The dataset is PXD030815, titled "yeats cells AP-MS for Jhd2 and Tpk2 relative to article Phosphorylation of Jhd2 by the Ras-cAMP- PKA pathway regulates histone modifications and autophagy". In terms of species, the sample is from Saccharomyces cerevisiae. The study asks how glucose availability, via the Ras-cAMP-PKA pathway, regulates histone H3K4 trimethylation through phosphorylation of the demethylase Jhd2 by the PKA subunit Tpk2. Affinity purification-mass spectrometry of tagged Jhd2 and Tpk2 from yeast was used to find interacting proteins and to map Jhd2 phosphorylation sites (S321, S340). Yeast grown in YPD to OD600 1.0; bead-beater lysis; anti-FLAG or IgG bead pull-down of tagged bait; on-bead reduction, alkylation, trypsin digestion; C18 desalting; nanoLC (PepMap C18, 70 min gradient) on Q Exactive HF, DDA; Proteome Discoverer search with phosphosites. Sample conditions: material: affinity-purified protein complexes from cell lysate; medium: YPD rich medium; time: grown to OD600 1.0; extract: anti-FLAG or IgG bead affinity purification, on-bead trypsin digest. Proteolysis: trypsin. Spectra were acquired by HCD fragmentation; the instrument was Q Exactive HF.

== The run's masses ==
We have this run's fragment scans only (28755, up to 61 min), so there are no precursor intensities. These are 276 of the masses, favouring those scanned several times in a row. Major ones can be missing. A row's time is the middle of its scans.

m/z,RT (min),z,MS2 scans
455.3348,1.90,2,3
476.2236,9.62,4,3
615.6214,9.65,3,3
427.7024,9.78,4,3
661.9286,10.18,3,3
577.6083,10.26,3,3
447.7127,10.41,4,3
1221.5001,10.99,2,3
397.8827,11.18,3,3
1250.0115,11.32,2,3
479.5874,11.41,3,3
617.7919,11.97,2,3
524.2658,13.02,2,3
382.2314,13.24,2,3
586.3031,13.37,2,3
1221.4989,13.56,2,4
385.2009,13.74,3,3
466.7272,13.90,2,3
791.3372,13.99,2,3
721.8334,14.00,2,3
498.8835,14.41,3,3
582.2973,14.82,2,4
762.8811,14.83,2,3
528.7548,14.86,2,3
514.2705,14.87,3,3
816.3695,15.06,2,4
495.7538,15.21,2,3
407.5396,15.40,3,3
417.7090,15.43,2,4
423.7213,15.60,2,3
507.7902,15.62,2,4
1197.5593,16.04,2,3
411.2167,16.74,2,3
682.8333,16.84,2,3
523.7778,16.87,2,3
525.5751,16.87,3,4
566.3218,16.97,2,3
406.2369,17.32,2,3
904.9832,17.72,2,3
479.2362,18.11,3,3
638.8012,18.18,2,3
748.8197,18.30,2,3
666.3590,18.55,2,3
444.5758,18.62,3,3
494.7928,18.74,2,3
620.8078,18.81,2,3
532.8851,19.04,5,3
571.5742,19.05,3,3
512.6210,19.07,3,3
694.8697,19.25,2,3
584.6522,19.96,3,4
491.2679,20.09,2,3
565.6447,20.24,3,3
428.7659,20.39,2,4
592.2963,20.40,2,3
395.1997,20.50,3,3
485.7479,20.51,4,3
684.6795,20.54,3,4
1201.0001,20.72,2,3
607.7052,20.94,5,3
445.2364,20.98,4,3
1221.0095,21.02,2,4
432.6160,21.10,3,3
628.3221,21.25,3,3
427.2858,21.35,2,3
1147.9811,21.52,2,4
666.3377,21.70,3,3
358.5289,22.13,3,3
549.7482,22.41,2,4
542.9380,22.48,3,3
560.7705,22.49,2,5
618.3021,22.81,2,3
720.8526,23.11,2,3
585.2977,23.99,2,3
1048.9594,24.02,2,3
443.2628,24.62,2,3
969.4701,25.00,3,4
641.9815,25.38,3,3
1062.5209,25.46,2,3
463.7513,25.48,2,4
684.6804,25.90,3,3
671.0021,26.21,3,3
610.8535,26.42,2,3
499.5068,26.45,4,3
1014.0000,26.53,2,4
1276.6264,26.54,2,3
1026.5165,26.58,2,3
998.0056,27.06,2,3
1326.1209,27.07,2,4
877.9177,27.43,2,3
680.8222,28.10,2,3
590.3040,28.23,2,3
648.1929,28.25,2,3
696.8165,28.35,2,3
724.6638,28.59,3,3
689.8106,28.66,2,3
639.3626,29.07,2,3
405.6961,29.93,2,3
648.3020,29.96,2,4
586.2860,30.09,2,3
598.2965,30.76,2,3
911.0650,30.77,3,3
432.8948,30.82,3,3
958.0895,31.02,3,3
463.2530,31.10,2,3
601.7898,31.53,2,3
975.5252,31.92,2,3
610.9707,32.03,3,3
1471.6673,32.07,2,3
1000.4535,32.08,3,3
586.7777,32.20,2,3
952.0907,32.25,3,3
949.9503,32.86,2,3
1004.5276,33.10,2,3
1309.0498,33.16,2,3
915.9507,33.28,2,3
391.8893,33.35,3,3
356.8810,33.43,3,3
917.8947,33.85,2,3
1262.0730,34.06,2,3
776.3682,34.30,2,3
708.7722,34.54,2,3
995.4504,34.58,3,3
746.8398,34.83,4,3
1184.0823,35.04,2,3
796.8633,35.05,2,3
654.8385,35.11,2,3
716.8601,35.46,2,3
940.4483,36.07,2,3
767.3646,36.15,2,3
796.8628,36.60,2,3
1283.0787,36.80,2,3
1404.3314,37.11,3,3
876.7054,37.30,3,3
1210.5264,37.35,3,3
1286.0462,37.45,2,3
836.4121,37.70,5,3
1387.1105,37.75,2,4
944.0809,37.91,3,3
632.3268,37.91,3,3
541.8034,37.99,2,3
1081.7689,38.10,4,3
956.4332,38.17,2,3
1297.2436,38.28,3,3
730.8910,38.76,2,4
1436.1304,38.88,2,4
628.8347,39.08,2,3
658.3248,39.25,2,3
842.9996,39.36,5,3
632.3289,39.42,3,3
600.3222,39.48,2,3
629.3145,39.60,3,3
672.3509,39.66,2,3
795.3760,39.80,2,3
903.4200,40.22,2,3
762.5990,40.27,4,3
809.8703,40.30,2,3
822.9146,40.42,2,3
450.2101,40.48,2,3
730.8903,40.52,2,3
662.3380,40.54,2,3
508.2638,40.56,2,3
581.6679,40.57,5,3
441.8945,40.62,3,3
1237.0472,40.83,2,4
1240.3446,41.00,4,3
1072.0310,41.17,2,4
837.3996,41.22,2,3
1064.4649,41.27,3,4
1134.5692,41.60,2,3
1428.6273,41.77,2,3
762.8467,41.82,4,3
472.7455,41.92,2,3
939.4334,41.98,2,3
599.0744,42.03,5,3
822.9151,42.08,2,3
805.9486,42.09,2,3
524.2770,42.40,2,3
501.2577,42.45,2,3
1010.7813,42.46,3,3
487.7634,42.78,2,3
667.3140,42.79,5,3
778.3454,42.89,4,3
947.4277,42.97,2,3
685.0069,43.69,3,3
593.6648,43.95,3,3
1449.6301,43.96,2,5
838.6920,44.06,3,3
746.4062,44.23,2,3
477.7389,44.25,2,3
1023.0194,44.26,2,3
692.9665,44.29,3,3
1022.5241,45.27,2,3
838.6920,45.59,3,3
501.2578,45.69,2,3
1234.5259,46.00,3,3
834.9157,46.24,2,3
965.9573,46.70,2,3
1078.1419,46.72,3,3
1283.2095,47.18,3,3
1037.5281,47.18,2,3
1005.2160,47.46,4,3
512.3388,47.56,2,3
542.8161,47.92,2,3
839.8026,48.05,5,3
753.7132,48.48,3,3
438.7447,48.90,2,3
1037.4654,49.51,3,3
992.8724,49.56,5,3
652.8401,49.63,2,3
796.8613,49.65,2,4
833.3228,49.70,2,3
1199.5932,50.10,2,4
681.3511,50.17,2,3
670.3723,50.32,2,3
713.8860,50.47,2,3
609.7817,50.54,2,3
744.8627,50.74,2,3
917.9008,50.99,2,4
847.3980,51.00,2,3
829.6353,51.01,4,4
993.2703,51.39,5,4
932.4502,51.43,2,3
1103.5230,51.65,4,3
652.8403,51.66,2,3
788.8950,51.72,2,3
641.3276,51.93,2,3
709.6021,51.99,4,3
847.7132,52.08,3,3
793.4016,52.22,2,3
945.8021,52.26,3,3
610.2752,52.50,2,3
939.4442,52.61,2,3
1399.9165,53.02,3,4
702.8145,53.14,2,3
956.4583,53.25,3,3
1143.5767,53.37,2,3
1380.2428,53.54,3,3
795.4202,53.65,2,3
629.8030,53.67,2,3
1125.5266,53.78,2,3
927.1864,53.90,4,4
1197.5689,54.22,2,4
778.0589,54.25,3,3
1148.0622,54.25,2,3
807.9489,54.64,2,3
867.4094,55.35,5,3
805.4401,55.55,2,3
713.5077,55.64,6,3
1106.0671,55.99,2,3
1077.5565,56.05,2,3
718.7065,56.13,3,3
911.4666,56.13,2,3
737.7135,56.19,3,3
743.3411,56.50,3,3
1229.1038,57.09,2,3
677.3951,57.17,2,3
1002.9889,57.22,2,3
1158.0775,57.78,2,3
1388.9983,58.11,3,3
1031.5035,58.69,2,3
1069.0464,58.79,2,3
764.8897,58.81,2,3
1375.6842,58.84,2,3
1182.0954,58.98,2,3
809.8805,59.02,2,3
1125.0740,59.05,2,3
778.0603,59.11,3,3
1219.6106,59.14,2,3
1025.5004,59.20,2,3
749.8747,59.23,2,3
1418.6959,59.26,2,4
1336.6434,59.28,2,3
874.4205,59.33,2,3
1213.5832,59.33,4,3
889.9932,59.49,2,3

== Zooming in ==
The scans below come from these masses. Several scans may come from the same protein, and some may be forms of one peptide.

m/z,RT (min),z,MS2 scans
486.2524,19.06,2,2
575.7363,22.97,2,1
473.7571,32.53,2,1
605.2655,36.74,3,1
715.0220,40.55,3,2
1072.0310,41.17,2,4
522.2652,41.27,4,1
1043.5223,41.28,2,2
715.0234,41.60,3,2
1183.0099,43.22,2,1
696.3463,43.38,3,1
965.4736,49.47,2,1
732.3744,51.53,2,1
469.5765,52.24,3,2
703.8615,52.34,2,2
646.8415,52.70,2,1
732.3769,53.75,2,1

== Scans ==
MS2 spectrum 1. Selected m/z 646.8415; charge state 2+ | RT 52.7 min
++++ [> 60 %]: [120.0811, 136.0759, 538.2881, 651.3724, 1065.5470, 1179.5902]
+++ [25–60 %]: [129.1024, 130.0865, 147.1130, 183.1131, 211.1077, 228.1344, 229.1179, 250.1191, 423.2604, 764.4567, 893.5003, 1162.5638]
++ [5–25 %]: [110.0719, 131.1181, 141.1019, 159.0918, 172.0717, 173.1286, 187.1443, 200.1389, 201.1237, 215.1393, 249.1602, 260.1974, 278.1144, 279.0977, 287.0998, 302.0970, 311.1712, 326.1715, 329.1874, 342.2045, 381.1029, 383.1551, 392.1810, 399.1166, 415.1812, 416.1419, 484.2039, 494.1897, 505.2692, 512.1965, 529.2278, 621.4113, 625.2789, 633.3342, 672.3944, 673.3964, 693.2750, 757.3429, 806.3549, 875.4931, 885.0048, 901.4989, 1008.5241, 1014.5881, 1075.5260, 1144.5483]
Putative peptide: INGDELIDYLK (prob. 0.99)
Protein: Histone demethylase JHD2 (JHD2, P47156)
Peak assignments: {"y1-H2O": 129.1024, "y1-NH3": 130.0865, "immonium Y": 136.0759, "y1": 147.1130, "internal-NG": 172.0717, "a2": 200.1389, "internal-ID-CO": 201.1237, "b2-NH3": 211.1077, "b2": 228.1344, "internal-ID": 229.1179, "y2": 260.1974, "internal-DY": 279.0977, "internal-NGD": 287.0998, "internal-GDE": 302.0970, "internal-LID": 342.2045, "b4-NH3": 383.1551, "internal-IDY": 392.1810, "internal-GDEL": 415.1812, "internal-NGDE": 416.1419, "y3": 423.2604, "internal-LIDY": 505.2692, "b5-NH3": 512.1965, "b5": 529.2278, "y4": 538.2881, "b6-NH3": 625.2789, "y5": 651.3724, "y6": 764.4567, "y7-H2O": 875.4931, "y7": 893.5003, "y8": 1008.5241, "y9": 1065.5470, "y10-NH3": 1162.5638, "y10": 1179.5902}

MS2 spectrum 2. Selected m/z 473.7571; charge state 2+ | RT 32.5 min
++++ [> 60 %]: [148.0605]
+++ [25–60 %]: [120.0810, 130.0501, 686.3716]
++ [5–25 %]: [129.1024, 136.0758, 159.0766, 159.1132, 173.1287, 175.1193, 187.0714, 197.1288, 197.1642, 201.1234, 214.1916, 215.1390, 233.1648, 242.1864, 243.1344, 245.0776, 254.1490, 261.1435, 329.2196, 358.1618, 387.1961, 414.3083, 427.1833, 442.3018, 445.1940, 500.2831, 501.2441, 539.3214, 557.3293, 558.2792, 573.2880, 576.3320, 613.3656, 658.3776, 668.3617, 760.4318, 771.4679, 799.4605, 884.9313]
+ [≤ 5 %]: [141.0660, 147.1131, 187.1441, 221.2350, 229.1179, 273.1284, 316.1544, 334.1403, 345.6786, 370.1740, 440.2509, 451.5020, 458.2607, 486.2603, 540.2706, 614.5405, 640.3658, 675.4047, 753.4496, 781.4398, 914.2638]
Putative peptide: KLSIDELE (prob. 0.99)
Protein: Histone demethylase JHD2 (JHD2, P47156)
Peak assignments: {"y1-H2O": 130.0501, "y1": 148.0605, "internal-LS-CO": 173.1287, "internal-LS": 201.1234, "a2": 214.1916, "internal-ID": 229.1179, "b2": 242.1864, "y2-H2O": 243.1344, "internal-DE": 245.0776, "y2": 261.1435, "b3": 329.2196, "internal-IDE": 358.1618, "a4": 414.3083, "b4": 442.3018, "internal-SIDE": 445.1940, "b5-H2O": 539.3214, "b5": 557.3293, "a6": 658.3776, "b6-H2O": 668.3617, "b6": 686.3716, "b7-H2O": 781.4398, "b7": 799.4605}

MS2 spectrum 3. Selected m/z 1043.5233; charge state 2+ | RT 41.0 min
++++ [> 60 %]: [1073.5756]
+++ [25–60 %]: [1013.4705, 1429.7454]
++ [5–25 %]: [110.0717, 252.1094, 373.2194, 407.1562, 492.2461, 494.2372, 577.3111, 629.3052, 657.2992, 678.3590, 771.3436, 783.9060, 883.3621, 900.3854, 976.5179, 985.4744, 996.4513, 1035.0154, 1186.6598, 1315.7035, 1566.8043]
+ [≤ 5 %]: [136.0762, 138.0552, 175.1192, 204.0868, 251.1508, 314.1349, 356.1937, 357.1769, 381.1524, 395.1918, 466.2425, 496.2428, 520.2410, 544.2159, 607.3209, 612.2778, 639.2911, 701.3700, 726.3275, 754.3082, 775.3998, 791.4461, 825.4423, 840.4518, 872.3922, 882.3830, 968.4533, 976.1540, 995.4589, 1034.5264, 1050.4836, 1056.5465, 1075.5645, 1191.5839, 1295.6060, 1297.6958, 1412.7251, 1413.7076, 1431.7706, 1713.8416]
Putative peptide: YGADIHNELPGQITGFPTR (prob. 0.99)
Protein: Histone demethylase JHD2 (JHD2, P47156)
Peak assignments: {"immonium H": 110.0717, "immonium Y": 136.0762, "y1": 175.1192, "internal-IH": 251.1508, "internal-HN": 252.1094, "y3-NH3": 356.1937, "internal-NEL": 357.1769, "y3": 373.2194, "internal-HNE": 381.1524, "b4": 407.1562, "a5": 492.2461, "internal-IHNE": 494.2372, "b5": 520.2410, "y5": 577.3111, "a6": 629.3052, "b6-H2O": 639.2911, "b6": 657.2992, "y6": 678.3590, "b7": 771.3436, "y14-NH3^2": 775.3998, "y14^2": 783.9060, "y7": 791.4461, "y15^2": 840.4518, "a8": 872.3922, "b8-H2O": 882.3830, "b8-NH3": 883.3621, "b8": 900.3854, "y9": 976.5179, "a9": 985.4744, "b9-H2O": 995.4589, "b9-NH3": 996.4513, "b9": 1013.4705, "prec-H2O^2": 1034.5264, "prec-NH3^2": 1035.0154, "y10-NH3": 1056.5465, "y10": 1073.5756, "y11": 1186.6598, "b12": 1295.6060, "y12-H2O": 1297.6958, "y12": 1315.7035, "y13-NH3": 1412.7251, "y13": 1429.7454, "y14": 1566.8043}

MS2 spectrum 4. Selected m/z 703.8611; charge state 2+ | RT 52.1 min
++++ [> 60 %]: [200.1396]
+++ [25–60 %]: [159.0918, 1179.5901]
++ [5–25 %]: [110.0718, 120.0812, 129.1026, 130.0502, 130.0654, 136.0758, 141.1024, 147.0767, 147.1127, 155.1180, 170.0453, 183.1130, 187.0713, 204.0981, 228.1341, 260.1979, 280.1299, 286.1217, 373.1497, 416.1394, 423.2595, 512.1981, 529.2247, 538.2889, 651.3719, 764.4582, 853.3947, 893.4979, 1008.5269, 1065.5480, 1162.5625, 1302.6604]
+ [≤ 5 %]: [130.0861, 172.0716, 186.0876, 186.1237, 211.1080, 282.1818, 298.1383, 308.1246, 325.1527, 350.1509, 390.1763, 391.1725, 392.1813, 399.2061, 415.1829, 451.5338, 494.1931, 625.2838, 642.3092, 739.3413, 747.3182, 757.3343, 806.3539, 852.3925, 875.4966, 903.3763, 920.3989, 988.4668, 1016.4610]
Compared with scan 1, the neutral mass is about 114.04 Da heavier. Recurring here: scan 1's y3, y4, y5, y6, y7, y8, y9 and y10.
Putative peptide: NINGDELIDYLK (prob. 0.99)
Protein: Histone demethylase JHD2 (JHD2, P47156)
Peak assignments: {"y1-H2O": 129.1026, "y1-NH3": 130.0861, "immonium Y": 136.0758, "y1": 147.1127, "internal-NG": 172.0716, "a2": 200.1396, "b2-NH3": 211.1080, "b2": 228.1341, "y2": 260.1979, "b3-NH3": 325.1527, "internal-IDY": 392.1813, "internal-GDEL": 415.1829, "internal-NGDE": 416.1394, "y3": 423.2595, "y4": 538.2889, "y5": 651.3719, "y6": 764.4582, "y7-H2O": 875.4966, "y7": 893.4979, "y8": 1008.5269, "y9": 1065.5480, "y10-NH3": 1162.5625, "y10": 1179.5901}

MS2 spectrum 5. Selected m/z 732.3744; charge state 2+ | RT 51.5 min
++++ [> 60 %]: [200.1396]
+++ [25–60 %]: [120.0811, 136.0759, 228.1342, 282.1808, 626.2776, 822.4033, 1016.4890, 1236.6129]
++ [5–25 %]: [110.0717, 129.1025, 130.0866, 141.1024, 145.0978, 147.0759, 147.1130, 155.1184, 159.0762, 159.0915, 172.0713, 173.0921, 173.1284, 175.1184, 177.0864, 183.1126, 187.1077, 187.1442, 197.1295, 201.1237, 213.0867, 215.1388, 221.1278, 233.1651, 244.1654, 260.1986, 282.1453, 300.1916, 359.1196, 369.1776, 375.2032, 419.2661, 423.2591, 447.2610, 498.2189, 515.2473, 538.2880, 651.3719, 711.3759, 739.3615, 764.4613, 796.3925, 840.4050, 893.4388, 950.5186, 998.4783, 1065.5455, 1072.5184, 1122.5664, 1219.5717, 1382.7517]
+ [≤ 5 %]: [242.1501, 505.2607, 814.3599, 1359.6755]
Compared with scan 4, this peptide measures about 57.03 Da heavier. Shared peaks include that scan's b2, y1, y2, y3, y4, y5 and y6. Shifted by that mass: that scan's y7 to 950.5186, y8 to 1065.5455, y9 to 1122.5664, y10 to 1236.6129.
Putative peptide: NINGDE[Carbamidomethyl]LIDYLK (prob. 0.70)
Protein: Histone demethylase JHD2 (JHD2, P47156), if the peptide is right
Peak assignments: {"y1-H2O": 129.1025, "y1-NH3": 130.0866, "immonium Y": 136.0759, "y1": 147.1130, "a2": 200.1396, "b2": 228.1342, "y2": 260.1986, "internal-GDE[Carbamidomethyl]": 359.1196, "y3": 423.2591, "y4": 538.2880, "y5": 651.3719, "y6": 764.4613, "y7": 950.5186, "y8": 1065.5455, "y9": 1122.5664, "y10-NH3": 1219.5717, "y10": 1236.6129}

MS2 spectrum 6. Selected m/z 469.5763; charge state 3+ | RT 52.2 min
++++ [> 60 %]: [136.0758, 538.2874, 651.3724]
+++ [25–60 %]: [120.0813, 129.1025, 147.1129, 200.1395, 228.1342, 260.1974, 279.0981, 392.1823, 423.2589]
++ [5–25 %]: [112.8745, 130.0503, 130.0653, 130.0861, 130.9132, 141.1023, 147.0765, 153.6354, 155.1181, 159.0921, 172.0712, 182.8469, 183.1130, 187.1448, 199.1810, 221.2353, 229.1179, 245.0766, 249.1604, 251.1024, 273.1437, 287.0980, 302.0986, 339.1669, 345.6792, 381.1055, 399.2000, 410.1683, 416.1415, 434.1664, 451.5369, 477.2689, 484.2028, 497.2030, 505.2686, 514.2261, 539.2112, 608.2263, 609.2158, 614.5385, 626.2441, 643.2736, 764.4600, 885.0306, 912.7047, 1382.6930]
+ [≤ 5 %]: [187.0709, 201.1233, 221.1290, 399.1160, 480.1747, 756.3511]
Same neutral mass as scan 4, at another charge and at about the same time. The peaks in common include that scan's b2, y1, y2, y3, y4, y5 and y6.
Putative peptide: NINGDELIDYLK (prob. 0.99)
Protein: Histone demethylase JHD2 (JHD2, P47156)
Peak assignments: {"y1-H2O": 129.1025, "y1-NH3": 130.0861, "immonium Y": 136.0758, "y1": 147.1129, "internal-NG": 172.0712, "a2": 200.1395, "internal-ID-CO": 201.1233, "b2": 228.1342, "internal-ID": 229.1179, "internal-DE": 245.0766, "internal-DY-CO": 251.1024, "y2": 260.1974, "internal-DY": 279.0981, "internal-NGD": 287.0980, "internal-GDE": 302.0986, "internal-IDY": 392.1823, "b4": 399.2000, "internal-NGDE": 416.1415, "y3": 423.2589, "b5-NH3": 497.2030, "internal-LIDY": 505.2686, "b5": 514.2261, "y4": 538.2874, "b6-NH3": 626.2441, "b6": 643.2736, "y5": 651.3724, "b7": 756.3511, "y6": 764.4600}

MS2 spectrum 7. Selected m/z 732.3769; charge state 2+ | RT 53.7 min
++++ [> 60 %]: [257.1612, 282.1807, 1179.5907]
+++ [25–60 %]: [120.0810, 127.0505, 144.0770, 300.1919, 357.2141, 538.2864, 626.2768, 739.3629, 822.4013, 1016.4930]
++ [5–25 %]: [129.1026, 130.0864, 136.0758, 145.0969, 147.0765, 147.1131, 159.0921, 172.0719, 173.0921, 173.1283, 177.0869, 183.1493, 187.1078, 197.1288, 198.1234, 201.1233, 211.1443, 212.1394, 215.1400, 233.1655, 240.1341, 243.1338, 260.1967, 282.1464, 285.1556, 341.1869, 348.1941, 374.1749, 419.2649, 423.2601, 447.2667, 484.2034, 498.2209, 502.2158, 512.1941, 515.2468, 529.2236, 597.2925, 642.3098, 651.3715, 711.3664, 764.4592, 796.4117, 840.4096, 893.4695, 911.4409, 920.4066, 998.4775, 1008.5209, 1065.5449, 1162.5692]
Against scan 4, this peptide measures about 57.03 Da heavier. Recurring here: that scan's y2, y3, y4, y5, y6, y8, y9 and y10.
Putative peptide: [Carbamidomethyl]-NINGDELIDYLK (prob. 0.90)
Protein: Histone demethylase JHD2 (JHD2, P47156)
Peak assignments: {"y1-H2O": 129.1026, "y1-NH3": 130.0864, "immonium Y": 136.0758, "a1": 144.0770, "y1": 147.1131, "b1": 172.0719, "a2": 257.1612, "y2": 260.1967, "b2": 285.1556, "y3": 423.2601, "y4": 538.2864, "y5": 651.3715, "y6": 764.4592, "y8": 1008.5209, "y9": 1065.5449, "y10-NH3": 1162.5692, "y10": 1179.5907}

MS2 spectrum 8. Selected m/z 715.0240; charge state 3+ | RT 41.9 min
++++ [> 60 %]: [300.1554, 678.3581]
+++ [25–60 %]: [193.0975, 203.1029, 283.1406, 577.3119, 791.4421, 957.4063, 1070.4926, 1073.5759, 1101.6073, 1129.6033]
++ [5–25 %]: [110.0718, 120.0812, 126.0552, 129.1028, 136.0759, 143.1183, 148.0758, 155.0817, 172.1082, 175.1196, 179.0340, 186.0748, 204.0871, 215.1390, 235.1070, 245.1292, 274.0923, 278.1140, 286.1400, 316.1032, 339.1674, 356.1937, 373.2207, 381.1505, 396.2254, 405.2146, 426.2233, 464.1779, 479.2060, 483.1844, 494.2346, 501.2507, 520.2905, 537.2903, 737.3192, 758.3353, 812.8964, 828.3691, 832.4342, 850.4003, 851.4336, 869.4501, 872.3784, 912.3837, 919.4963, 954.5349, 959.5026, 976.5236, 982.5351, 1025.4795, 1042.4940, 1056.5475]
Against scan 3, the neutral mass is about 57.02 Da heavier. The peaks in common include that scan's y1, y3, y5, y6, y7, y9 and y10. Shifted by that mass: scan 3's b4 to 464.1779, b7 to 828.3691, b8 to 957.4063, b9 to 1070.4926.
Putative peptide: [Carbamidomethyl]-YGADIHNELPGQITGFPTR (prob. 0.70)
Protein: Histone demethylase JHD2 (JHD2, P47156), if the peptide is right
Peak assignments: {"immonium H": 110.0718, "immonium F": 120.0812, "immonium Y": 136.0759, "internal-PG": 155.0817, "y1": 175.1196, "a1": 193.0975, "internal-IT": 215.1390, "internal-FP": 245.1292, "b2": 278.1140, "internal-PGQ": 283.1406, "internal-ADI": 300.1554, "y3-NH3": 356.1937, "y3": 373.2207, "internal-HNE": 381.1505, "y7^2": 396.2254, "b4": 464.1779, "b8^2": 479.2060, "internal-IHNE": 494.2346, "y4": 520.2905, "y10^2": 537.2903, "y5": 577.3119, "y6": 678.3581, "y7": 791.4421, "b7": 828.3691, "y8": 919.4963, "b8": 957.4063, "y9-NH3": 959.5026, "y9": 976.5236, "a9": 1042.4940, "y10-NH3": 1056.5475, "b9": 1070.4926, "y10": 1073.5759}

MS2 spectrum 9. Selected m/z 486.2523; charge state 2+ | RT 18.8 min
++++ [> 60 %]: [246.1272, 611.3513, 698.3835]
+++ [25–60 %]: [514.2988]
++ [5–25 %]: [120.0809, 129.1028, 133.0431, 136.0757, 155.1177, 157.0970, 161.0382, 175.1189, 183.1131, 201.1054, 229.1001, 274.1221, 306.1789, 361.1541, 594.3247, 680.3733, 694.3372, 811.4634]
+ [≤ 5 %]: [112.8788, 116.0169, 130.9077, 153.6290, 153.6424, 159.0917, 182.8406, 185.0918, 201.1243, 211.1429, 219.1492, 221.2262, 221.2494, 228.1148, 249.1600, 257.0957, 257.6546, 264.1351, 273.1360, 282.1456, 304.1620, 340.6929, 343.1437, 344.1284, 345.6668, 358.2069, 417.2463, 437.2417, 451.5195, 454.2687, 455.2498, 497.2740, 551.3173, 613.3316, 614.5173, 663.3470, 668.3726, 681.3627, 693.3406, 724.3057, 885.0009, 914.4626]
Putative peptide: C[Carbamidomethyl]LSPPLER (prob. 0.99)
Protein: Histone demethylase JHD2 (JHD2, P47156)
Peak assignments: {"a1": 133.0431, "internal-SP-CO": 157.0970, "y1": 175.1189, "internal-LS-H2O": 183.1131, "internal-SP": 185.0918, "internal-LS": 201.1243, "internal-PL": 211.1429, "a2": 246.1272, "y4^2": 257.6546, "internal-SPP-H2O": 264.1351, "b2": 274.1221, "internal-SPP": 282.1456, "y2": 304.1620, "y5^2": 306.1789, "y6-H2O^2": 340.6929, "b3-H2O": 343.1437, "b3": 361.1541, "y3": 417.2463, "internal-PPLE": 437.2417, "y4-NH3": 497.2740, "y4": 514.2988, "y5-NH3": 594.3247, "y5": 611.3513, "y6-H2O": 680.3733, "y6-NH3": 681.3627, "y6": 698.3835, "y7": 811.4634}

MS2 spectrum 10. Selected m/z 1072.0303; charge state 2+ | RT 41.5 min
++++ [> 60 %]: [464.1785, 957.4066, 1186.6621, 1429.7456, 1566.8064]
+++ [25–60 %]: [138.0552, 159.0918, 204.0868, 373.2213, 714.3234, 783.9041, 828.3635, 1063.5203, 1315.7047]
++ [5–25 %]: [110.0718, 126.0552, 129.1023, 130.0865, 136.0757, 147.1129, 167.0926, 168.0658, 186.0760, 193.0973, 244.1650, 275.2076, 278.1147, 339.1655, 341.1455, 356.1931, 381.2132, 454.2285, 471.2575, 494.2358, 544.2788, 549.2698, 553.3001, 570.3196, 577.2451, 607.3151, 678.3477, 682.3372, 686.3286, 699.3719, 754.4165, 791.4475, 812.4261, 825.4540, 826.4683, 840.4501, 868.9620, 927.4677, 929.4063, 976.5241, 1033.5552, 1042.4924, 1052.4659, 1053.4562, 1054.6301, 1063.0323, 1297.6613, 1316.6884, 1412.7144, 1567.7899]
Against scan 3, this peptide measures about 57.01 Da heavier. Shared peaks include that scan's y7, y9, y11, y12, y13, y14, y14^2 and y15^2. Shifted by that mass: that scan's b4 to 464.1785, b6 to 714.3234, b7 to 828.3635, b8 to 957.4066.
Putative peptide: [Carbamidomethyl]-YGADIHNELPGQITGFPTR (prob. 0.65)
Protein: Histone demethylase JHD2 (JHD2, P47156), if the peptide is right
Peak assignments: {"immonium H": 110.0718, "immonium Y": 136.0757, "a1": 193.0973, "b2": 278.1147, "y3-NH3": 356.1931, "y3": 373.2213, "internal-NELP": 454.2285, "b4": 464.1785, "internal-IHNE": 494.2358, "a6": 686.3286, "b6": 714.3234, "y14^2": 783.9041, "y7": 791.4475, "b7": 828.3635, "y15^2": 840.4501, "b8": 957.4066, "y9": 976.5241, "prec-H2O^2": 1063.0323, "prec-NH3^2": 1063.5203, "y11": 1186.6621, "y12": 1315.7047, "y13-NH3": 1412.7144, "y13": 1429.7456, "y14": 1566.8064}

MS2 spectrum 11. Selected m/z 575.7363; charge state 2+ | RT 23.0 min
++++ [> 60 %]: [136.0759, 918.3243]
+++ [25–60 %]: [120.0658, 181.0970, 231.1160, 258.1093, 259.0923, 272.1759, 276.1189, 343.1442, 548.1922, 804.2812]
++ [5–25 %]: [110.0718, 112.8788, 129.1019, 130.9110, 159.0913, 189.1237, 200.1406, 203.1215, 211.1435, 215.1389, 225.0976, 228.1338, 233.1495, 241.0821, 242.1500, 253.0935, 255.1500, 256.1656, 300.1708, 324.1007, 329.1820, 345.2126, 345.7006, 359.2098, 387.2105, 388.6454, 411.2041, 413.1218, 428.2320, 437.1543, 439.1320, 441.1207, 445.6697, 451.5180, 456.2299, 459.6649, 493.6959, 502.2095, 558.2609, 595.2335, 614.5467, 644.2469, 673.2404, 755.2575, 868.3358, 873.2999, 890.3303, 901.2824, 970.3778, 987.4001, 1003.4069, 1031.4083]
Putative peptide: YC[Carbamidomethyl]DHPMNLT (prob. 0.99)
Protein: Histone demethylase JHD2 (JHD2, P47156)
Peak assignments: {"immonium H": 110.0718, "y1": 120.0658, "immonium Y": 136.0759, "y2-H2O": 215.1389, "y2": 233.1495, "b2": 324.1007, "y3-H2O": 329.1820, "internal-PMN": 343.1442, "internal-C[Carbamidomethyl]DH": 413.1218, "b3": 439.1320, "internal-PMNL": 456.2299, "b7^2": 459.6649, "y5-NH3": 558.2609, "b5": 673.2404, "b6": 804.2812, "a7": 890.3303, "b7": 918.3243, "y8-NH3": 970.3778, "y8": 987.4001, "a8": 1003.4069, "b8": 1031.4083}

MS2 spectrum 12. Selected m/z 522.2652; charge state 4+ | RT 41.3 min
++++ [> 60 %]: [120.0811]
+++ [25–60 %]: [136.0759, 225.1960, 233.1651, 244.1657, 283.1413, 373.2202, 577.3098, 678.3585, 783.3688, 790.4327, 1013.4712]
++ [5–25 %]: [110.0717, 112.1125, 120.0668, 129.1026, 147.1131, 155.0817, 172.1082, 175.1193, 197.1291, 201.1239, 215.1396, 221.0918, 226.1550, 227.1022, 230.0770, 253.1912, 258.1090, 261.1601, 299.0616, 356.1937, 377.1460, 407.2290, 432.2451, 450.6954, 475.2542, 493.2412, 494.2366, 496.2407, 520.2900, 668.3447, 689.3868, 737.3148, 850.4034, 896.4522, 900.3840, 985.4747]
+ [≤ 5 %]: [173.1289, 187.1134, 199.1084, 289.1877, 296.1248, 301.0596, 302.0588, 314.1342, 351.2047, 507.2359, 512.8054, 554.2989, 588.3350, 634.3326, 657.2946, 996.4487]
Same neutral mass as scan 3, at another charge and at about the same time. Recurring here: scan 3's b6, b8, b9, y1, y3, y5 and y6.
Putative peptide: YGADIHNELPGQITGFPTR (prob. 0.99)
Protein: Histone demethylase JHD2 (JHD2, P47156)
Peak assignments: {"immonium H": 110.0717, "immonium F": 120.0811, "immonium Y": 136.0759, "internal-PG": 155.0817, "y1": 175.1193, "y3^2": 187.1134, "internal-IT-H2O": 197.1291, "internal-PT": 199.1084, "internal-IT": 215.1396, "b2": 221.0918, "internal-PGQ": 283.1413, "y3-NH3": 356.1937, "y3": 373.2202, "b8^2": 450.6954, "internal-IHNE": 494.2366, "b9^2": 507.2359, "y4": 520.2900, "y5": 577.3098, "b6": 657.2946, "y6": 678.3585, "b8": 900.3840, "a9": 985.4747, "b9-NH3": 996.4487, "b9": 1013.4712}

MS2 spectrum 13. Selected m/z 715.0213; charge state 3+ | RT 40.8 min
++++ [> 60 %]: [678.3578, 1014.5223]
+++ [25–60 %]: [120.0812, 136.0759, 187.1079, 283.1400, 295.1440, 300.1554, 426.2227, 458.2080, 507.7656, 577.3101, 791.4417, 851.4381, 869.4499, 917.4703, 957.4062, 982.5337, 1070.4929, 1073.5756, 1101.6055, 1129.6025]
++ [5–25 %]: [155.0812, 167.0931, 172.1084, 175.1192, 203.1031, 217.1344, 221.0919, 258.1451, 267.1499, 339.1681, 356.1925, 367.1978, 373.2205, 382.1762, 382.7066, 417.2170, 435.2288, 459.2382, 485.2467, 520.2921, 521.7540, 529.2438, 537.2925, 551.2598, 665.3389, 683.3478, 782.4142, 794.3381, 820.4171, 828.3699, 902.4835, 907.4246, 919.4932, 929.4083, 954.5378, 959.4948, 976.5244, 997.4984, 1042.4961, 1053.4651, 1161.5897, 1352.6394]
Putative peptide: YGADIH[Carbamidomethyl]NELPGQITGFPTR (prob. 0.45); or YGAD[Carbamidomethyl]IHNELPGQITGFPTR (prob. 0.10); or [Carbamidomethyl]-YGADIHNELPGQITGFPTR (prob. 0.05); or YGADIHNE[Carbamidomethyl]LPGQITGFPTR (prob. 0.05)
These differ only in where the modification sits.
Protein: Histone demethylase JHD2 (JHD2, P47156), if the peptide is right
Peak assignments, assuming the first: {"immonium F": 120.0812, "immonium Y": 136.0759, "y1": 175.1192, "b2": 221.0919, "internal-PGQ": 283.1400, "internal-ADI": 300.1554, "y3-NH3": 356.1925, "y3": 373.2205, "y4": 520.2921, "y10^2": 537.2925, "internal-IH[Carbamidomethyl]NE": 551.2598, "y5": 577.3101, "y6": 678.3578, "y7": 791.4417, "b7": 828.3699, "y8-NH3": 902.4835, "y16-H2O^2": 917.4703, "y8": 919.4932, "a8": 929.4083, "b8": 957.4062, "y9-NH3": 959.4948, "y9": 976.5244, "a9": 1042.4961, "b9-NH3": 1053.4651, "b9": 1070.4929, "y10": 1073.5756}

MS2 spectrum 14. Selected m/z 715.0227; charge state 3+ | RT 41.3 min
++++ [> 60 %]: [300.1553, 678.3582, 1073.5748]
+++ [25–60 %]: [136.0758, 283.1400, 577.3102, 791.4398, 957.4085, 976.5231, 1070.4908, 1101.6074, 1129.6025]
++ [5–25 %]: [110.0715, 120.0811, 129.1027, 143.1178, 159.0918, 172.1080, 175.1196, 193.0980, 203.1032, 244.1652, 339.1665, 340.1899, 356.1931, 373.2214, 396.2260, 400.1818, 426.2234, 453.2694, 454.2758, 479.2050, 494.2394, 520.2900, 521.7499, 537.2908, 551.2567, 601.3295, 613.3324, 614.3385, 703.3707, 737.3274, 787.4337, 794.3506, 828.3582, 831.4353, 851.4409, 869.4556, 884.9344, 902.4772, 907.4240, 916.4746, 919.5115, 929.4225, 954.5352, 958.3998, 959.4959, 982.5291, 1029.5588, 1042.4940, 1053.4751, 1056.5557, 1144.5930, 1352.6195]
Putative peptide: YGADIH[Carbamidomethyl]NELPGQITGFPTR (prob. 0.35); or [Carbamidomethyl]-YGADIHNELPGQITGFPTR (prob. 0.20); or YGAD[Carbamidomethyl]IHNELPGQITGFPTR (prob. 0.10)
These differ only in where the modification sits.
Protein: Histone demethylase JHD2 (JHD2, P47156), if the peptide is right
Peak assignments, assuming the first: {"immonium H": 110.0715, "immonium F": 120.0811, "immonium Y": 136.0758, "y1": 175.1196, "a2": 193.0980, "internal-PGQ": 283.1400, "internal-ADI": 300.1553, "internal-ELP": 340.1899, "y3-NH3": 356.1931, "y3": 373.2214, "y7^2": 396.2260, "b8^2": 479.2050, "internal-ADIH[Carbamidomethyl]": 494.2394, "y4": 520.2900, "y10^2": 537.2908, "internal-IH[Carbamidomethyl]NE": 551.2567, "y5": 577.3102, "y6": 678.3582, "y7": 791.4398, "b7": 828.3582, "y8-NH3": 902.4772, "y8": 919.5115, "b8": 957.4085, "y9-NH3": 959.4959, "y9": 976.5231, "a9": 1042.4940, "b9-NH3": 1053.4751, "y10-NH3": 1056.5557, "b9": 1070.4908, "y10": 1073.5748, "b12": 1352.6195}

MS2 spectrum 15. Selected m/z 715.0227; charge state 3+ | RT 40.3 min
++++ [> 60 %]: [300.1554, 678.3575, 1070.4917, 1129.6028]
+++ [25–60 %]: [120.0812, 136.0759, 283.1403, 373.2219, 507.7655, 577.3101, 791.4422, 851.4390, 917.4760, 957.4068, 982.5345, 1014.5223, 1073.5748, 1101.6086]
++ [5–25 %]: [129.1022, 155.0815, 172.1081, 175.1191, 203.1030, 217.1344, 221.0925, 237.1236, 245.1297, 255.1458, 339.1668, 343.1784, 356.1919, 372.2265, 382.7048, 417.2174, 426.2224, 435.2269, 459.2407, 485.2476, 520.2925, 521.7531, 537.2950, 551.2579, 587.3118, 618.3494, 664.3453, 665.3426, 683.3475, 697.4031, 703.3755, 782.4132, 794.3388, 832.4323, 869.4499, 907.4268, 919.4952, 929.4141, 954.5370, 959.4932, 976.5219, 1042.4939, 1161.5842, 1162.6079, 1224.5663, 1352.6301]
Putative peptide: YGADIH[Carbamidomethyl]NELPGQITGFPTR (prob. 0.40); or YGADIHNE[Carbamidomethyl]LPGQITGFPTR (prob. 0.15); or YGAD[Carbamidomethyl]IHNELPGQITGFPTR (prob. 0.10); or [Carbamidomethyl]-YGADIHNELPGQITGFPTR (prob. 0.05)
These differ only in where the modification sits.
Protein: Histone demethylase JHD2 (JHD2, P47156), if the peptide is right
Peak assignments, assuming the first: {"immonium F": 120.0812, "immonium Y": 136.0759, "internal-PG": 155.0815, "y1": 175.1191, "internal-FP-CO": 217.1344, "b2": 221.0925, "internal-FP": 245.1297, "internal-PGQ": 283.1403, "internal-ADI": 300.1554, "y3-NH3": 356.1919, "y3": 373.2219, "y4": 520.2925, "y10^2": 537.2950, "internal-IH[Carbamidomethyl]NE": 551.2579, "y5": 577.3101, "y6": 678.3575, "y7": 791.4422, "y8": 919.4952, "a8": 929.4141, "b8": 957.4068, "y9-NH3": 959.4932, "y9": 976.5219, "a9": 1042.4939, "b9": 1070.4917, "y10": 1073.5748, "b11": 1224.5663, "b12": 1352.6301}

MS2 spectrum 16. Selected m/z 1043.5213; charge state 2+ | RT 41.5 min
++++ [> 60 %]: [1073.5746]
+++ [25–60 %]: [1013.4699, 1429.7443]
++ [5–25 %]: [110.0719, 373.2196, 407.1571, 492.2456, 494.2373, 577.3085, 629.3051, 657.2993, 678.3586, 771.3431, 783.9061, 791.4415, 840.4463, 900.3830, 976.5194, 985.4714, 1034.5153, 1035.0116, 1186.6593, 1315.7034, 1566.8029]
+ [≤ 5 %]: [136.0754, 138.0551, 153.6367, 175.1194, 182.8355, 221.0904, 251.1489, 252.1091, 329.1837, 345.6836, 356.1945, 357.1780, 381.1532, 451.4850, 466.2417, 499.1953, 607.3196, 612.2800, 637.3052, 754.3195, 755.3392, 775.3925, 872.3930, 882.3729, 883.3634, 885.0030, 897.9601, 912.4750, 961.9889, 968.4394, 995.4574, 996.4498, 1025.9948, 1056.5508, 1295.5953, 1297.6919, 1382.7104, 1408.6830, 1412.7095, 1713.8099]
The same neutral mass as scan 12, at another charge and at about the same time. Shared peaks include that scan's b2, b6, b8, b9, y1, y3, y5 and y6.
Putative peptide: YGADIHNELPGQITGFPTR (prob. 0.99)
Protein: Histone demethylase JHD2 (JHD2, P47156)
Peak assignments: {"immonium H": 110.0719, "immonium Y": 136.0754, "y1": 175.1194, "b2": 221.0904, "internal-IH": 251.1489, "internal-HN": 252.1091, "y3-NH3": 356.1945, "internal-NEL": 357.1780, "y3": 373.2196, "internal-HNE": 381.1532, "b4": 407.1571, "internal-IHNE": 494.2373, "y5": 577.3085, "a6": 629.3051, "b6": 657.2993, "y6": 678.3586, "b7-NH3": 754.3195, "b7": 771.3431, "y14-NH3^2": 775.3925, "y14^2": 783.9061, "y7": 791.4415, "y15^2": 840.4463, "a8": 872.3930, "b8-H2O": 882.3729, "b8-NH3": 883.3634, "y16^2": 897.9601, "b8": 900.3830, "y18^2": 961.9889, "y9": 976.5194, "a9": 985.4714, "b9-H2O": 995.4574, "b9-NH3": 996.4498, "b9": 1013.4699, "prec-H2O^2": 1034.5153, "prec-NH3^2": 1035.0116, "y10-NH3": 1056.5508, "y10": 1073.5746, "y11": 1186.6593, "b12": 1295.5953, "y12-H2O": 1297.6919, "y12": 1315.7034, "b13": 1408.6830, "y13-NH3": 1412.7095, "y13": 1429.7443, "y14": 1566.8029, "b16": 1713.8099}

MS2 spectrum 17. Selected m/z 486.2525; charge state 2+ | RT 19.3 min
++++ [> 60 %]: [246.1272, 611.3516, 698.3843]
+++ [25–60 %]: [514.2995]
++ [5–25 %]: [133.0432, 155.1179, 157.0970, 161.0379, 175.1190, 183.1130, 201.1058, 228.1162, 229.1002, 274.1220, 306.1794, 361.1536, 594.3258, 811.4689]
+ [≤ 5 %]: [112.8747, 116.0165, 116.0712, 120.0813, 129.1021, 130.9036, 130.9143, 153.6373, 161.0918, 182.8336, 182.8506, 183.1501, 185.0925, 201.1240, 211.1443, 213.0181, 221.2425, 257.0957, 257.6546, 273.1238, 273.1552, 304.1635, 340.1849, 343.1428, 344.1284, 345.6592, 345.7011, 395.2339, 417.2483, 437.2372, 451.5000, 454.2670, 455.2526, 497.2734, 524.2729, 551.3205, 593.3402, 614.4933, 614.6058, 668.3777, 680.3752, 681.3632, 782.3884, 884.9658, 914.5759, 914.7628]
Same precursor as scan 9. Shared peaks include that scan's y2, y3, y4, y4^2, y5, y5^2, y6 and y7.
Putative peptide: C[Carbamidomethyl]LSPPLER (prob. 0.99)
Protein: Histone demethylase JHD2 (JHD2, P47156)
Peak assignments: {"a1": 133.0432, "internal-SP-CO": 157.0970, "y1": 175.1190, "internal-LS-H2O": 183.1130, "internal-PL-CO": 183.1501, "internal-SP": 185.0925, "internal-LS": 201.1240, "internal-PL": 211.1443, "a2": 246.1272, "y4^2": 257.6546, "b2": 274.1220, "y2": 304.1635, "y5^2": 306.1794, "internal-PLE": 340.1849, "b3-H2O": 343.1428, "b3": 361.1536, "y3": 417.2483, "internal-PPLE": 437.2372, "y4-NH3": 497.2734, "y4": 514.2995, "y5-H2O": 593.3402, "y5-NH3": 594.3258, "y5": 611.3516, "y6-H2O": 680.3752, "y6-NH3": 681.3632, "y6": 698.3843, "y7": 811.4689}

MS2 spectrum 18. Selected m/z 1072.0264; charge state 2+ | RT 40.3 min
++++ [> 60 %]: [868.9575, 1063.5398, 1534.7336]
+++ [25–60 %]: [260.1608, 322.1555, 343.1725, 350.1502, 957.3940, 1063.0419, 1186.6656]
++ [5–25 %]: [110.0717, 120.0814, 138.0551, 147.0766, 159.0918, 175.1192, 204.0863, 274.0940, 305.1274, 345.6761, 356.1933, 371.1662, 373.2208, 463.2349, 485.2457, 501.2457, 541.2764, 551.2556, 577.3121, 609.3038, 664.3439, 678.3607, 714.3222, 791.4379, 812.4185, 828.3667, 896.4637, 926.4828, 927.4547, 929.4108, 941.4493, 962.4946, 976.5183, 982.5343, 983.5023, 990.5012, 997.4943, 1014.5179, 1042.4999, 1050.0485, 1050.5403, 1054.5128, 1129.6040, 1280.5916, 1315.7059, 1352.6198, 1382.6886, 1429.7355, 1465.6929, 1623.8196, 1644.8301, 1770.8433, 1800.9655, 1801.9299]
Against scan 3, this peptide measures about 57.01 Da heavier. Shared peaks include scan 3's y3, y5, y6, y7, y9, y11, y12 and y13. Moved by the same mass: scan 3's b6 to 714.3222, b7 to 828.3667, b8 to 957.3940, b12 to 1352.6198, y14 to 1623.8196.
Putative peptide: YGADIH[Carbamidomethyl]NELPGQITGFPTR (prob. 0.90)
Protein: Histone demethylase JHD2 (JHD2, P47156)
Peak assignments: {"immonium H": 110.0717, "immonium F": 120.0814, "y1": 175.1192, "y3-NH3": 356.1933, "y3": 373.2208, "internal-IH[Carbamidomethyl]NE": 551.2556, "y5": 577.3121, "y6": 678.3607, "b6": 714.3222, "y7": 791.4379, "y14^2": 812.4185, "b7": 828.3667, "y15^2": 868.9575, "y16^2": 926.4828, "a8": 929.4108, "b8": 957.3940, "y9": 976.5183, "y18^2": 990.5012, "prec-H2O^2": 1063.0419, "prec-NH3^2": 1063.5398, "y11": 1186.6656, "y12": 1315.7059, "b12": 1352.6198, "y13": 1429.7355, "b13": 1465.6929, "y14": 1623.8196, "b16": 1770.8433}

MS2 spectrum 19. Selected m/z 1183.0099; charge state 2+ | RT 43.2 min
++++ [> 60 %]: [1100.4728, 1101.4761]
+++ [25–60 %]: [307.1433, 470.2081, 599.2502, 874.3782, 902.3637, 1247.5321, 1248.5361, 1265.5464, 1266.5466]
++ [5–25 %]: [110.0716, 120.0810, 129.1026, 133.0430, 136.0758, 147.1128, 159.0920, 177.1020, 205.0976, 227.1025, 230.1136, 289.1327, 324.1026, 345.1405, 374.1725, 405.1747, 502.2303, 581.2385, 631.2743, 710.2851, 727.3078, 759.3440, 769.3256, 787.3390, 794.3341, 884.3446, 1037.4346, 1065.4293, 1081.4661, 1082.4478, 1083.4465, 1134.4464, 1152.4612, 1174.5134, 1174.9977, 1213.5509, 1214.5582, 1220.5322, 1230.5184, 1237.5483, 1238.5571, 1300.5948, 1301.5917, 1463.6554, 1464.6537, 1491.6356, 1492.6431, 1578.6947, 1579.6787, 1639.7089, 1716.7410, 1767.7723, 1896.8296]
Putative peptide: GFTQDTHDYSLPEFQEYC[Carbamidomethyl]K (prob. 0.99)
Protein: Histone demethylase JHD2 (JHD2, P47156)
Peak assignments: {"immonium H": 110.0716, "immonium F": 120.0810, "y1-H2O": 129.1026, "immonium C(cam)": 133.0430, "immonium Y": 136.0758, "y1": 147.1128, "a2": 177.1020, "b2": 205.0976, "internal-PE": 227.1025, "internal-TQ": 230.1136, "y2-H2O": 289.1327, "y2": 307.1433, "internal-YC[Carbamidomethyl]": 324.1026, "internal-TQD": 345.1405, "internal-PEF": 374.1725, "internal-EFQ": 405.1747, "y3": 470.2081, "internal-PEFQ": 502.2303, "y4-H2O": 581.2385, "y4": 599.2502, "internal-PEFQE": 631.2743, "y5-NH3": 710.2851, "y5": 727.3078, "a7": 759.3440, "b7-H2O": 769.3256, "b7": 787.3390, "internal-PEFQEY": 794.3341, "y6": 874.3782, "b8": 902.3637, "a9": 1037.4346, "b9": 1065.4293, "y8-NH3": 1083.4465, "y8": 1100.4728, "y8 iso1": 1101.4761, "b10-H2O": 1134.4464, "b10": 1152.4612, "y9": 1213.5509, "y9 iso1": 1214.5582, "a11": 1237.5483, "a11 iso1": 1238.5571, "b11-H2O": 1247.5321, "b11-H2O iso1": 1248.5361, "b11": 1265.5464, "b11 iso1": 1266.5466, "y10": 1300.5948, "y10 iso1": 1301.5917, "y11": 1463.6554, "b13": 1491.6356, "b13 iso1": 1492.6431, "y12": 1578.6947}

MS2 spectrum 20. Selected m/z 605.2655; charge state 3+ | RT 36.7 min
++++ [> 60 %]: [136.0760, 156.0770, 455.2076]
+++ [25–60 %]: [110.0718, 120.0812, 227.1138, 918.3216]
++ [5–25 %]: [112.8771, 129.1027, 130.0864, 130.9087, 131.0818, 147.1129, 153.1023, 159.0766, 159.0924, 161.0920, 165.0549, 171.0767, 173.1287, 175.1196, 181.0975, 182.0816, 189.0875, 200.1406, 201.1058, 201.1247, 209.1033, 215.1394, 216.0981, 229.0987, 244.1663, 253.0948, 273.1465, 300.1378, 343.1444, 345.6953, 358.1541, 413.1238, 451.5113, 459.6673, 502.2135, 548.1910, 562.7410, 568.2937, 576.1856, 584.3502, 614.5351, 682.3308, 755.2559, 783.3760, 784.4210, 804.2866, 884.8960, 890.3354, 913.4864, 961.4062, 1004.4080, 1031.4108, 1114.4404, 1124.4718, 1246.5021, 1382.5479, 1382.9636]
Relative to scan 11, the neutral mass is about 663.32 Da heavier. Shared peaks include that scan's b6, b7, b7^2 and b8. Moved by the same mass: that scan's y1 to 783.3760 (y7 here).
Putative peptide: YC[Carbamidomethyl]DHPMNLTNLPMAH (prob. 0.99)
Protein: Histone demethylase JHD2 (JHD2, P47156)
Peak assignments: {"immonium H": 110.0718, "immonium Y": 136.0760, "y1": 156.0770, "internal-PM-CO": 201.1058, "y2-H2O": 209.1033, "internal-LT": 215.1394, "internal-TN": 216.0981, "y2": 227.1138, "internal-PM": 229.0987, "internal-DH": 253.0948, "internal-PMA": 300.1378, "internal-PMN": 343.1444, "y3": 358.1541, "internal-C[Carbamidomethyl]DH": 413.1238, "y4": 455.2076, "b7^2": 459.6673, "a4": 548.1910, "y5": 568.2937, "b4": 576.1856, "y6": 682.3308, "y7": 783.3760, "b6": 804.2866, "a7": 890.3354, "b7": 918.3216, "b8": 1031.4108, "b9-H2O": 1114.4404, "b10": 1246.5021}

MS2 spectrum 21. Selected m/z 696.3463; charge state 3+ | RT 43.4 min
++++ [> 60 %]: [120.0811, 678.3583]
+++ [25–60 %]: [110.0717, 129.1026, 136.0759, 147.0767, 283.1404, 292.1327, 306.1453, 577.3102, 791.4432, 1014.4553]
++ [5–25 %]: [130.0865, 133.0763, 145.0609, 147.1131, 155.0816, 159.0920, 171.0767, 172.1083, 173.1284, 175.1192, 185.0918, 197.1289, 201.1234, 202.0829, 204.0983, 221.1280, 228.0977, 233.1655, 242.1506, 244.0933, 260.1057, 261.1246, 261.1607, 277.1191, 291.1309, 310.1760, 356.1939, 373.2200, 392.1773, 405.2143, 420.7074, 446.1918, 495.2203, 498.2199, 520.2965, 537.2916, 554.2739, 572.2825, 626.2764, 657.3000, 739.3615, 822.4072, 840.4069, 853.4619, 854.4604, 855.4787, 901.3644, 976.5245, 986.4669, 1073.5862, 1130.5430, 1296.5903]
Compared with scan 3, the neutral mass is about 0.99 Da heavier. Recurring here: scan 3's b6, y1, y3, y5, y6, y7, y9 and y10. Shifted by that mass: that scan's b8 to 901.3644, b9 to 1014.4553, b12 to 1296.5903.
Putative peptide: YGADIHN[Deamidated]ELPGQITGFPTR (prob. 0.95)
Protein: Histone demethylase JHD2 (JHD2, P47156)
Peak assignments: {"immonium H": 110.0717, "immonium F": 120.0811, "immonium Y": 136.0759, "internal-PG": 155.0816, "y1": 175.1192, "internal-QI": 242.1506, "internal-GAD": 244.0933, "internal-PGQ": 283.1404, "b3": 292.1327, "internal-TGF": 306.1453, "y3-NH3": 356.1939, "y3": 373.2200, "internal-IHN[Deamidated]E": 495.2203, "y10^2": 537.2916, "y5": 577.3102, "b6": 657.3000, "y6": 678.3583, "y7": 791.4432, "b8": 901.3644, "y9": 976.5245, "a9": 986.4669, "b9": 1014.4553, "y10": 1073.5862, "b12": 1296.5903}

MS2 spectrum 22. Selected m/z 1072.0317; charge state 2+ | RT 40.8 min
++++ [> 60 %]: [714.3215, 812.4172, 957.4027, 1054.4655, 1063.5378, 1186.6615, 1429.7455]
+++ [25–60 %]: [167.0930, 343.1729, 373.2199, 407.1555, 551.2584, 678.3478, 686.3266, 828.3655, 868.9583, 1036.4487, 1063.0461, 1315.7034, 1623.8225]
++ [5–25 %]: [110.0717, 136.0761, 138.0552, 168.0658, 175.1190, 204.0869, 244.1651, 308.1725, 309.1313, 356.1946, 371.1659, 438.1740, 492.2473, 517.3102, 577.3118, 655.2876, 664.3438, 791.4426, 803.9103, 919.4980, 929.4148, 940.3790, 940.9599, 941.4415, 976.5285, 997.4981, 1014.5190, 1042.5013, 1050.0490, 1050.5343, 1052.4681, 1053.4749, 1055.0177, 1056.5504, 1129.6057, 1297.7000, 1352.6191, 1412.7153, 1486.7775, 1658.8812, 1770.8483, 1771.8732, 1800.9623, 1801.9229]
Same precursor as scan 18. The peaks in common include that scan's y7, y9, y11, y12, y13, y14, y14^2 and y15^2.
Putative peptide: YGADIH[Carbamidomethyl]NELPGQITGFPTR (prob. 0.75)
Protein: Histone demethylase JHD2 (JHD2, P47156), if the peptide is right
Peak assignments: {"immonium H": 110.0717, "immonium Y": 136.0761, "y1": 175.1190, "internal-IH[Carbamidomethyl]": 308.1725, "internal-H[Carbamidomethyl]N": 309.1313, "y3-NH3": 356.1946, "y3": 373.2199, "b4": 407.1555, "internal-H[Carbamidomethyl]NE": 438.1740, "internal-IH[Carbamidomethyl]NE": 551.2584, "y5": 577.3118, "a6": 686.3266, "b6": 714.3215, "y7": 791.4426, "y14-NH3^2": 803.9103, "y14^2": 812.4172, "b7": 828.3655, "y15^2": 868.9583, "y8": 919.4980, "a8": 929.4148, "b8-NH3": 940.3790, "b8": 957.4027, "y9": 976.5285, "b9-NH3": 1053.4749, "y10-NH3": 1056.5504, "y11": 1186.6615, "y12-H2O": 1297.7000, "y12": 1315.7034, "b12": 1352.6191, "y13-NH3": 1412.7153, "y13": 1429.7455, "y14": 1623.8225, "b16": 1770.8483}

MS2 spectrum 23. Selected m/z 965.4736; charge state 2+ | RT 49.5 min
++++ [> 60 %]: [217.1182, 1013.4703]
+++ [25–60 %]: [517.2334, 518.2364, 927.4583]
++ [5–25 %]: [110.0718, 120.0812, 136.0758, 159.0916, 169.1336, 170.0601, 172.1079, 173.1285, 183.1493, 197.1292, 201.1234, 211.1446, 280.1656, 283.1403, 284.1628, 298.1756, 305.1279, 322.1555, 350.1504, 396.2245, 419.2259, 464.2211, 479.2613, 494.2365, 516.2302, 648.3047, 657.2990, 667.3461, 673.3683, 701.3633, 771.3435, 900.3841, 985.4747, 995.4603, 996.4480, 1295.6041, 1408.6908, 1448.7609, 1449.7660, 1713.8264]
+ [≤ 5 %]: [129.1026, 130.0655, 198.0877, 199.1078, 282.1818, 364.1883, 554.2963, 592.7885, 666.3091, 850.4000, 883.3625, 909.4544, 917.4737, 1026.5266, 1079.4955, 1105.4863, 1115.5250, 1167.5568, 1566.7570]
Relative to scan 16, this peptide measures about 156.10 Da lighter. Shared peaks include scan 16's b6, b7, b8, b9, b12, b13 and b16. Shifted by that mass: that scan's y3 to 217.1182 (y2 here), y10 to 917.4737 (y9 here).
Putative peptide: YGADIHNELPGQITGFPT (prob. 0.99)
Protein: Histone demethylase JHD2 (JHD2, P47156)
Peak assignments: {"immonium H": 110.0718, "immonium F": 120.0812, "immonium Y": 136.0758, "internal-LP-CO": 183.1493, "y2-H2O": 199.1078, "internal-LP": 211.1446, "y2": 217.1182, "internal-PGQ": 283.1403, "y3": 364.1883, "internal-LPGQ": 396.2245, "internal-IHNE": 494.2365, "internal-PGQITG": 554.2963, "b12^2": 648.3047, "b6": 657.2990, "b7": 771.3435, "b8-NH3": 883.3625, "b8": 900.3841, "y9": 917.4737, "a9": 985.4747, "b9-H2O": 995.4603, "b9-NH3": 996.4480, "b9": 1013.4703, "b12": 1295.6041, "b13": 1408.6908, "b15": 1566.7570, "b16": 1713.8264}

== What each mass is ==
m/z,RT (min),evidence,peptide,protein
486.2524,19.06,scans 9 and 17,C[Carbamidomethyl]LSPPLER,JHD2
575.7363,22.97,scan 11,YC[Carbamidomethyl]DHPMNLT,JHD2
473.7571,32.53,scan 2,KLSIDELE,JHD2
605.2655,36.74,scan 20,YC[Carbamidomethyl]DHPMNLTNLPMAH,JHD2
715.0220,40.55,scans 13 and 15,YGADIH[Carbamidomethyl]NELPGQITGFPTR (only a guess),"JHD2, if the peptide is right"
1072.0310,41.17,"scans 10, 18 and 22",YGADIH[Carbamidomethyl]NELPGQITGFPTR,JHD2
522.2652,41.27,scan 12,YGADIHNELPGQITGFPTR,JHD2
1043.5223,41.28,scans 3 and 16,YGADIHNELPGQITGFPTR,JHD2
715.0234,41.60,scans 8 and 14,[Carbamidomethyl]-YGADIHNELPGQITGFPTR (uncertain),"JHD2, if the peptide is right"
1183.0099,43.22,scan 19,GFTQDTHDYSLPEFQEYC[Carbamidomethyl]K,JHD2
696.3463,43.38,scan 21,YGADIHN[Deamidated]ELPGQITGFPTR,JHD2
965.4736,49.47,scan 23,YGADIHNELPGQITGFPT,JHD2
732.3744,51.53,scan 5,NINGDE[Carbamidomethyl]LIDYLK (uncertain),"JHD2, if the peptide is right"
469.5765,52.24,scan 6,NINGDELIDYLK,JHD2
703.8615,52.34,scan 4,NINGDELIDYLK,JHD2
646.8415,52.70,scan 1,INGDELIDYLK,JHD2
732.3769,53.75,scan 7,[Carbamidomethyl]-NINGDELIDYLK,JHD2

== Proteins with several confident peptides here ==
- Scans 1, 2, 3, 4, 6, 7, 9, 11, 12, 16, 17, 18, 19, 20, 21 and 23: 9 peptides of Histone demethylase JHD2 (JHD2, P47156). These scans cover residues 264-271, 290-308, 319-326, 346-364 and 370-396 of its 728 residues. Scans 5, 8, 10, 13, 14, 15 and 22 may belong here too.